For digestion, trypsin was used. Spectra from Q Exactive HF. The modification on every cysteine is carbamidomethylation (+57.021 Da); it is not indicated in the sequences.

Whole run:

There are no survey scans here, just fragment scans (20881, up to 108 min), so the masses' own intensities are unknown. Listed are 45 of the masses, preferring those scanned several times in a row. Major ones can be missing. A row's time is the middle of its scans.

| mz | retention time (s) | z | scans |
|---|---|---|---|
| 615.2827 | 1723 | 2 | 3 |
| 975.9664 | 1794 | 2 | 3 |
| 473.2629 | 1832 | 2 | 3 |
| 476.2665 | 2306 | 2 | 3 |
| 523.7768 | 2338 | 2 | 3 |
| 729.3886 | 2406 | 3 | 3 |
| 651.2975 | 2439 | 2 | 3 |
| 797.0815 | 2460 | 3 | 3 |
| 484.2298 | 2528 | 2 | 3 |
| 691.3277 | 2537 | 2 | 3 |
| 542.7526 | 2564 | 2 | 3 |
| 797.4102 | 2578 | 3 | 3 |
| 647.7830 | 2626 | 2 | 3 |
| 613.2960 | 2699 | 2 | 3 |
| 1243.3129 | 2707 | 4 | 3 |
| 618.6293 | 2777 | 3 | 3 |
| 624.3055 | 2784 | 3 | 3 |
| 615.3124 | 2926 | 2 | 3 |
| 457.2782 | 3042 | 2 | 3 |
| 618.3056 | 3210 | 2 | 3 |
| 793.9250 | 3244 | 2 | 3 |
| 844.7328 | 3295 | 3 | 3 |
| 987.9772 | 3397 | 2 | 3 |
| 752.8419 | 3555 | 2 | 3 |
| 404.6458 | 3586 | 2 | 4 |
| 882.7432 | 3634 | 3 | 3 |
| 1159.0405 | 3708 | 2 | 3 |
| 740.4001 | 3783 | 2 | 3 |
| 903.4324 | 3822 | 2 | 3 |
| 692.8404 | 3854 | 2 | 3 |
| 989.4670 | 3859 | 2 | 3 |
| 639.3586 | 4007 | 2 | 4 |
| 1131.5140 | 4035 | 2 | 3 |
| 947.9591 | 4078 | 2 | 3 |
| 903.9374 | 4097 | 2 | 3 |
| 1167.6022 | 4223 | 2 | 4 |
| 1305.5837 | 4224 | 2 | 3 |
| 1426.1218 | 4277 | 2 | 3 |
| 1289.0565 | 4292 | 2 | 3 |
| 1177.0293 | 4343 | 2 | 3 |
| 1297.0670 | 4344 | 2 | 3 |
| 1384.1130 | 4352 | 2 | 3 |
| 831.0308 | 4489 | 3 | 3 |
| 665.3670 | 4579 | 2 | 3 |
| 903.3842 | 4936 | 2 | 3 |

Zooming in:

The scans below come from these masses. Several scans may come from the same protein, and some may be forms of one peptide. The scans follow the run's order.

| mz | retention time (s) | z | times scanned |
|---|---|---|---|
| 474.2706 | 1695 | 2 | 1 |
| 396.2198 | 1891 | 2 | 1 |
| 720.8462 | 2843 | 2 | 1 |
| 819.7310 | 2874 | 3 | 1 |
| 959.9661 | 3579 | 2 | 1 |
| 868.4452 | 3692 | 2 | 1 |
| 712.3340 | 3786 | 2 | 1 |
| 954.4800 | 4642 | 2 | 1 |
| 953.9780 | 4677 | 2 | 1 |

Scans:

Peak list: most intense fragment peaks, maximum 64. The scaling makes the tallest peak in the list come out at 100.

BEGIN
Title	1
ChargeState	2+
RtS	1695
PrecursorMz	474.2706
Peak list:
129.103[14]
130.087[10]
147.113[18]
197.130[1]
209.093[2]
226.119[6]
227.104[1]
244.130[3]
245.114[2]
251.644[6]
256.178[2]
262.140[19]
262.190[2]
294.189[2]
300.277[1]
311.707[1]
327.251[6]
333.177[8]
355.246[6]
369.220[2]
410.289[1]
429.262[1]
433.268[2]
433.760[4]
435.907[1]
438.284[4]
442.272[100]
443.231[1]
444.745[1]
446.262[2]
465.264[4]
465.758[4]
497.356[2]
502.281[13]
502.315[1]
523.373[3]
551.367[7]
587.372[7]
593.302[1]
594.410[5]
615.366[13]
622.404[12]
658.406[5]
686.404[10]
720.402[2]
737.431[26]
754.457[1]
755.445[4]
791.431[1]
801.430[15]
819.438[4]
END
Rank 1: RVVM[+15.9949]IADK - 0.99
Protein: Phage major capsid protein (RI555_07500, A0AAW8WFW7, Lactiplantibacillus pentosus)
Peaks accounted for:
147.113 y1 +K
262.140 y2 +D
333.177 y3 +A
446.262 y4 +I
593.302 y5 +M[+15.9949]
791.431 y7 +VV
256.178 b2 +RV
355.246 b3 +V
502.281 b4 +M[+15.9949]
251.644 b4^2
615.366 b5 +I
686.404 b6 +A
801.430 b7 +D
129.103 y1-18
130.087 y1-17
244.130 y2-18
245.114 y2-17
438.284 b4-64
551.367 b5-64
622.404 b6-64
737.431 b7-64
327.251 a3
587.372 a5
658.406 a6
442.272 precursor-64^2
465.264 precursor-18^2
465.758 precursor-17^2

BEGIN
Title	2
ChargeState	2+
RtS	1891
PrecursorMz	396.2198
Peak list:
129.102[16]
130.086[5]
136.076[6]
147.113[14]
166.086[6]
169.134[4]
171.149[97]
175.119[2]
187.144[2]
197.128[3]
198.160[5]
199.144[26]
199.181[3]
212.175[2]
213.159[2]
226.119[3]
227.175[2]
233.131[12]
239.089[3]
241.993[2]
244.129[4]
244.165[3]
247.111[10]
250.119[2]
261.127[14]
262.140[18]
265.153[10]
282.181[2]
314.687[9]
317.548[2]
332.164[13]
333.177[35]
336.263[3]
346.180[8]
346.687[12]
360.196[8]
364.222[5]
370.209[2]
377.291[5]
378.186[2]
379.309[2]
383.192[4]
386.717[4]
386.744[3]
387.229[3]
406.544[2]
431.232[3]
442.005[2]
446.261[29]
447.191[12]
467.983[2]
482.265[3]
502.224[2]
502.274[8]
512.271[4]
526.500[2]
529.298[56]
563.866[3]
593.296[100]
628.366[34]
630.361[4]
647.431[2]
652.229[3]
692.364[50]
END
Compared with scan 1, the neutral mass is about 156.10 Da lighter. Shared peaks include scan 1's y1, y2, y3, y4 and y5. Shifted by that mass: that scan's b3 to 199.144 (b2 here), b4 to 346.180 (b3 here).
Rank 1: VVM[+15.9949]IADK - 0.98
Protein: Phage major capsid protein (RI555_07500, A0AAW8WFW7, Lactiplantibacillus pentosus)
Peaks accounted for:
147.113 y1 +K
262.140 y2 +D
333.177 y3 +A
446.261 y4 +I
593.296 y5 +M[+15.9949]
692.364 y6 +V
346.687 y6^2
199.144 b2 +VV
346.180 b3 +M[+15.9949]
129.102 y1-18
130.086 y1-17
244.129 y2-18
529.298 y5-64
628.366 y6-64
314.687 y6-64^2
282.181 b3-64
171.149 a2
364.222 precursor-64^2
233.131 internal M[+15.9949]I-28
247.111 internal VM[+15.9949]
261.127 internal M[+15.9949]I
332.164 internal M[+15.9949]IA
360.196 internal VM[+15.9949]I
431.232 internal VM[+15.9949]IA
447.191 internal M[+15.9949]IAD

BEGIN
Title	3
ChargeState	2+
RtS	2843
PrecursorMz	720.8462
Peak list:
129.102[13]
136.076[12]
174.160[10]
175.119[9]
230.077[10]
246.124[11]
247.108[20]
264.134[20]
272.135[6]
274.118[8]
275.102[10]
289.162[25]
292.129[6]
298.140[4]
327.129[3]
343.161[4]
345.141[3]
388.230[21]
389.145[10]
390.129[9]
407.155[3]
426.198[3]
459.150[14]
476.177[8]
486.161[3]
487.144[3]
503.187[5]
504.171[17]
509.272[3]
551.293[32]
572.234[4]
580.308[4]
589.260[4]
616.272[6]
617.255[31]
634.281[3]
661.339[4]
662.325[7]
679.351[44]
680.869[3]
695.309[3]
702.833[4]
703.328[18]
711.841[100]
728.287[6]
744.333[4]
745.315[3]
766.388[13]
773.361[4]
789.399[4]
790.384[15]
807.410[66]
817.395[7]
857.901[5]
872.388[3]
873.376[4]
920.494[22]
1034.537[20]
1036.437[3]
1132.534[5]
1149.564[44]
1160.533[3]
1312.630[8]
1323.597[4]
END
Rank 1: QYDNLQQYVNR - 0.99
Protein: Phage major capsid protein (RI555_07500, A0AAW8WFW7, Lactiplantibacillus pentosus)
Peaks accounted for:
175.119 y1 +R
289.162 y2 +N
388.230 y3 +V
551.293 y4 +Y
679.351 y5 +Q
807.410 y6 +Q
920.494 y7 +L
1034.537 y8 +N
1149.564 y9 +D
1312.630 y10 +Y
292.129 b2 +QY
407.155 b3 +D
634.281 b5 +NL
272.135 y2-17
662.325 y5-17
790.384 y6-17
1132.534 y9-17
274.118 b2-18
275.102 b2-17
389.145 b3-18
390.129 b3-17
503.187 b4-18
504.171 b4-17
616.272 b5-18
617.255 b5-17
744.333 b6-18
745.315 b6-17
872.388 b7-18
873.376 b7-17
1036.437 b8-17
264.134 a2
711.841 precursor-18^2
230.077 internal DN
343.161 internal DNL
136.076 immonium Y

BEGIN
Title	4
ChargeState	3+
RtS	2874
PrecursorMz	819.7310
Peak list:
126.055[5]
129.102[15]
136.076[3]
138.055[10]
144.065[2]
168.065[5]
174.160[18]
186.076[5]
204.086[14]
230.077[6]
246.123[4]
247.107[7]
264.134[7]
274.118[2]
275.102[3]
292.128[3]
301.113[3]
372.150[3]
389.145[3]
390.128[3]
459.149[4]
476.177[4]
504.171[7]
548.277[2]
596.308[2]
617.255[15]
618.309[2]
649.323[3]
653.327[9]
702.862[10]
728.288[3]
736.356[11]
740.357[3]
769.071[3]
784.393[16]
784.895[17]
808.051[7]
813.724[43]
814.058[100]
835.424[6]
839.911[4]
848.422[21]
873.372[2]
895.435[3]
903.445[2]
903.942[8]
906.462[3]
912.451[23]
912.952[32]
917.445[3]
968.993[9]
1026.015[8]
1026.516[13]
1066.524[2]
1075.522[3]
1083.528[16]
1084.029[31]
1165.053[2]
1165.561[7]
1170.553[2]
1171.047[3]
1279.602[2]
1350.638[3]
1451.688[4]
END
Rank 1: QYDNLQQYVNREAVSTQTGSR - 0.99
Protein: Phage major capsid protein (RI555_07500, A0AAW8WFW7, Lactiplantibacillus pentosus)
Peaks accounted for:
548.277 y5
649.323 y6 +T
736.356 y7 +S
835.424 y8 +V
906.462 y9 +A
596.308 y11^2 +RE
653.327 y12^2 +N
702.862 y13^2 +V
784.393 y14^2 +Y
848.422 y15^2 +Q
912.451 y16^2 +Q
968.993 y17^2 +L
1026.015 y18^2 +N
1083.528 y19^2 +D
1165.053 y20^2 +Y
292.128 b2 +QY
839.911 y15-17^2
903.445 y16-18^2
903.942 y16-17^2
274.118 b2-18
275.102 b2-17
389.145 b3-18
390.128 b3-17
504.171 b4-17
617.255 b5-17
873.372 b7-17
264.134 a2
813.724 precursor-18^3
814.058 precursor-17^3
230.077 internal DN
136.076 immonium Y
784.895 y14^2 iso1
912.952 y16^2 iso1
1026.516 y18^2 iso1
1084.029 y19^2 iso1

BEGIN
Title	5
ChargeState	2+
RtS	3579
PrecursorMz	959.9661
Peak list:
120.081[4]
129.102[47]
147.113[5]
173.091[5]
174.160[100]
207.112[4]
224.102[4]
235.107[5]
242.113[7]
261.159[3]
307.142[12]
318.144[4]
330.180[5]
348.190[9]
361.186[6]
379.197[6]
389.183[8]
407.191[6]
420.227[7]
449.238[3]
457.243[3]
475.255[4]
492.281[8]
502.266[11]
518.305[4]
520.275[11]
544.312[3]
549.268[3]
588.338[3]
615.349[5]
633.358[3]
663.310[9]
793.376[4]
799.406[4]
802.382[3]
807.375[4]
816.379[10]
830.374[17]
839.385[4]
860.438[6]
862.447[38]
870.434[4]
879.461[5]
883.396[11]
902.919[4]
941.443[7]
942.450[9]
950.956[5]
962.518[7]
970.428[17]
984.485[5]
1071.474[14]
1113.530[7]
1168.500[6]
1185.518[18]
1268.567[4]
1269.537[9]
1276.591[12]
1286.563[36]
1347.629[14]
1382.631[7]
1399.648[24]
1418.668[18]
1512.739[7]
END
Rank 1: ATSFLLTNTSGYNELCK - 0.99
Protein: Phage major capsid protein (RI555_07500, A0AAW8WFW7, Lactiplantibacillus pentosus)
Peaks accounted for:
147.113 y1 +K
307.142 y2 +C
420.227 y3 +L
549.268 y4 +E
663.310 y5 +N
883.396 y7 +GY
970.428 y8 +S
1071.474 y9 +T
1185.518 y10 +N
1286.563 y11 +T
1399.648 y12 +L
1512.739 y13 +L
173.091 b2 +AT
407.191 b4 +SF
520.275 b5 +L
633.358 b6 +L
129.102 y1-18
1168.500 y10-17
1269.537 y11-17
1382.631 y12-17
242.113 b3-18
389.183 b4-18
502.266 b5-18
615.349 b6-18
379.197 a4
492.281 a5
950.956 precursor-18^2
330.180 internal SFL-18
348.190 internal SFL
449.238 internal TSFL
120.081 immonium F

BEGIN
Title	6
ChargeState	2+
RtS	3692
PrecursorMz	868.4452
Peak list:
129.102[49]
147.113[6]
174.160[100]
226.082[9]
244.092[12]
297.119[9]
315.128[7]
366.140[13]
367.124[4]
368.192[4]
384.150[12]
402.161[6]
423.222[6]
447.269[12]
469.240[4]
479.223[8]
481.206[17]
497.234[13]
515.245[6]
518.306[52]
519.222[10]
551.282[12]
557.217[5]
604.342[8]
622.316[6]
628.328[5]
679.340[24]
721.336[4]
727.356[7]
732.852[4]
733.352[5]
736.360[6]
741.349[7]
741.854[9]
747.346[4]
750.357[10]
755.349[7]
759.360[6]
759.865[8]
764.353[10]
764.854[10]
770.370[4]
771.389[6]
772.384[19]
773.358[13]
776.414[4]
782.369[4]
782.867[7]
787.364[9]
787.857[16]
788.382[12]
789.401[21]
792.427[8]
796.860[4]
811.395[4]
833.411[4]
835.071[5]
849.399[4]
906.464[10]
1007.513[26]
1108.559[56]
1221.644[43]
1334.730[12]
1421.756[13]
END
Rank 1: ENASLLTTNIGAGAFEK - 0.99
Protein: Phage major capsid protein (RI555_07500, A0AAW8WFW7, Lactiplantibacillus pentosus)
Peaks accounted for:
147.113 y1 +K
423.222 y3 +FE
551.282 y5 +GA
622.316 y6 +A
679.340 y7 +G
792.427 y8 +I
906.464 y9 +N
1007.513 y10 +T
1108.559 y11 +T
1221.644 y12 +L
1334.730 y13 +L
1421.756 y14 +S
244.092 b2 +EN
315.128 b3 +A
402.161 b4 +S
515.245 b5 +L
628.328 b6 +L
129.102 y1-18
226.082 b2-18
297.119 b3-18
384.150 b4-18
497.234 b5-18

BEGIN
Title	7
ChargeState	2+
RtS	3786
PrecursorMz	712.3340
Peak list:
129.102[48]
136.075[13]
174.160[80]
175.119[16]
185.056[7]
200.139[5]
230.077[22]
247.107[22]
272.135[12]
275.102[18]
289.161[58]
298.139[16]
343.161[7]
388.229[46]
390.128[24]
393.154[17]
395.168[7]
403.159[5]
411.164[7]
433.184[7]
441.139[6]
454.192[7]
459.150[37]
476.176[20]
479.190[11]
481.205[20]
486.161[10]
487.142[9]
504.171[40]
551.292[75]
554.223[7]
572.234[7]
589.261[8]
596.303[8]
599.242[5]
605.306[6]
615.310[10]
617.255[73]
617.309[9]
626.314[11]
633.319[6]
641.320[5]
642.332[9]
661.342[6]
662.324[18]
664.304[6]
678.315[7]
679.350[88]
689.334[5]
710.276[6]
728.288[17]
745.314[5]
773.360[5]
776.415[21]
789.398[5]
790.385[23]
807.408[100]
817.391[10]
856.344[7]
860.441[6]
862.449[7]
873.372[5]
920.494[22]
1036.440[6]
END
Relative to scan 3, this peptide measures about 17.02 Da lighter. Shared peaks include scan 3's y1, y2, y3, y4, y5, y6 and y7. Shifted by that mass: that scan's b2 to 275.102, b3 to 390.128, b5 to 617.255.
Rank 1: [-17.0265]-QYDNLQQYVNR - 0.99
Protein: Phage major capsid protein (RI555_07500, A0AAW8WFW7, Lactiplantibacillus pentosus)
Peaks accounted for:
175.119 y1 +R
289.161 y2 +N
388.229 y3 +V
551.292 y4 +Y
679.350 y5 +Q
807.408 y6 +Q
920.494 y7 +L
275.102 b2 +[-17.0265]-QY
390.128 b3 +D
504.171 b4 +N
617.255 b5 +L
745.314 b6 +Q
873.372 b7 +Q
1036.440 b8 +Y
272.135 y2-17
662.324 y5-17
790.385 y6-17
486.161 b4-18
487.142 b4-17
599.242 b5-18
728.288 b6-17
856.344 b7-17
247.107 a2
476.176 a4
589.261 a5
230.077 internal DN
343.161 internal DNL
136.075 immonium Y

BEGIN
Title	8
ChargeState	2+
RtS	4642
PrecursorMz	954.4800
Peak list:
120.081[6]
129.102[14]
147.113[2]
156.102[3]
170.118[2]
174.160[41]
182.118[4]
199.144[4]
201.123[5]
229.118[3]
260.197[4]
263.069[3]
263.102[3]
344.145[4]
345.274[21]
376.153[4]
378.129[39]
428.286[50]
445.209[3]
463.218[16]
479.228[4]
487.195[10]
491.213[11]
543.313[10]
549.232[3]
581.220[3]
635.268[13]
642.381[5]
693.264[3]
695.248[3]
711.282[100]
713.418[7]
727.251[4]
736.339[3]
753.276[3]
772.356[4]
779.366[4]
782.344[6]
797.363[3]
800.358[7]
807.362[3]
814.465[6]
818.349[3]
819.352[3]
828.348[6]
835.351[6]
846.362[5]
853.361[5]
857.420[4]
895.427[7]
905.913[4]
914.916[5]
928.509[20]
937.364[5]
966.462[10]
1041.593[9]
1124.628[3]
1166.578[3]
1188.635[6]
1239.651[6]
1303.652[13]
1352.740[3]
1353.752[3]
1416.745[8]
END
Rank 1: FDDIIDM[+15.9949]INTAVDPAIK with an M+1 precursor - 0.99
Protein: Phage major capsid protein (RI555_07500, A0AAW8WFW7, Lactiplantibacillus pentosus)
Peaks accounted for:
147.113 y1 +K
260.197 y2 +I
428.286 y4 +PA
543.313 y5 +D
642.381 y6 +V
713.418 y7 +A
814.465 y8 +T
928.509 y9 +N
1041.593 y10 +I
1188.635 y11 +M[+15.9949]
1303.652 y12 +D
1416.745 y13 +I
263.102 b2 +FD
378.129 b3 +D
491.213 b4 +I
129.102 y1-18
1124.628 y11-64
1239.651 y12-64
1352.740 y13-64
463.218 a4
344.145 internal DDI
376.153 internal IDM[+15.9949]
120.081 immonium F
1353.752 y13-64 iso1

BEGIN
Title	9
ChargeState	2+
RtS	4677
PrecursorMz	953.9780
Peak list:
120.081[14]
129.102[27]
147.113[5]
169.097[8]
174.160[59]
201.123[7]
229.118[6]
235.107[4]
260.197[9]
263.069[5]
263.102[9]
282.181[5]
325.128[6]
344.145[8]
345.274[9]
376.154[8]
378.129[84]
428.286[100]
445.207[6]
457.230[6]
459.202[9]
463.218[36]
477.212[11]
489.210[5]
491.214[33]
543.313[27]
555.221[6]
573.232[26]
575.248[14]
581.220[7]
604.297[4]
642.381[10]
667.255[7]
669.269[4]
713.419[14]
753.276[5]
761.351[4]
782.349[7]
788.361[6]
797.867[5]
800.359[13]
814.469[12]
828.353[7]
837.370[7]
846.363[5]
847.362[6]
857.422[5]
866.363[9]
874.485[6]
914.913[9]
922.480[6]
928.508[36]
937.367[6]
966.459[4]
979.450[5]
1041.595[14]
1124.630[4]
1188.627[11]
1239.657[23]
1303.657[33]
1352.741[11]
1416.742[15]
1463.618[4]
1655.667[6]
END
Rank 1: FDDIIDM[+15.9949]INTAVDPAIK - 0.99
Protein: Phage major capsid protein (RI555_07500, A0AAW8WFW7, Lactiplantibacillus pentosus)
Peaks accounted for:
147.113 y1 +K
260.197 y2 +I
428.286 y4 +PA
543.313 y5 +D
642.381 y6 +V
713.419 y7 +A
814.469 y8 +T
928.508 y9 +N
1041.595 y10 +I
1188.627 y11 +M[+15.9949]
1303.657 y12 +D
1416.742 y13 +I
263.102 b2 +FD
378.129 b3 +D
491.214 b4 +I
604.297 b5 +I
866.363 b7 +DM[+15.9949]
979.450 b8 +I
129.102 y1-18
1124.630 y11-64
1239.657 y12-64
1352.741 y13-64
235.107 a2
463.218 a4
169.097 internal PA
201.123 internal DI-28
229.118 internal DI
263.069 internal DM[+15.9949]
282.181 internal PAI
344.145 internal DDI
376.154 internal IDM[+15.9949]
457.230 internal DDII
120.081 immonium F

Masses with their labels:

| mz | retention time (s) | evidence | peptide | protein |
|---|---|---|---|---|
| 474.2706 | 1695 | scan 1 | RVVM[+15.9949]IADK | Phage major capsid protein (A0AAW8WFW7) |
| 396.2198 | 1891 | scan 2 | VVM[+15.9949]IADK | Phage major capsid protein (A0AAW8WFW7) |
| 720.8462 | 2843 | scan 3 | QYDNLQQYVNR | Phage major capsid protein (A0AAW8WFW7) |
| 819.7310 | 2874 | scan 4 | QYDNLQQYVNREAVSTQTGSR | Phage major capsid protein (A0AAW8WFW7) |
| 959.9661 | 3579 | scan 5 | ATSFLLTNTSGYNELCK | Phage major capsid protein (A0AAW8WFW7) |
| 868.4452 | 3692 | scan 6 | ENASLLTTNIGAGAFEK | Phage major capsid protein (A0AAW8WFW7) |
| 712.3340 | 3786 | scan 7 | [-17.0265]-QYDNLQQYVNR | Phage major capsid protein (A0AAW8WFW7) |
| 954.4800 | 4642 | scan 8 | FDDIIDM[+15.9949]INTAVDPAIK with an M+1 precursor | Phage major capsid protein (A0AAW8WFW7) |
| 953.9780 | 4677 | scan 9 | FDDIIDM[+15.9949]INTAVDPAIK | Phage major capsid protein (A0AAW8WFW7) |

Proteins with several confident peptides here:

- Scans 1, 2, 3, 4, 5, 6, 7, 8 and 9: 7 peptides of Phage major capsid protein (RI555_07500, A0AAW8WFW7, Lactiplantibacillus pentosus). These scans cover residues 138-158, 251-284, 310-317 and 347-363 of its 410 residues.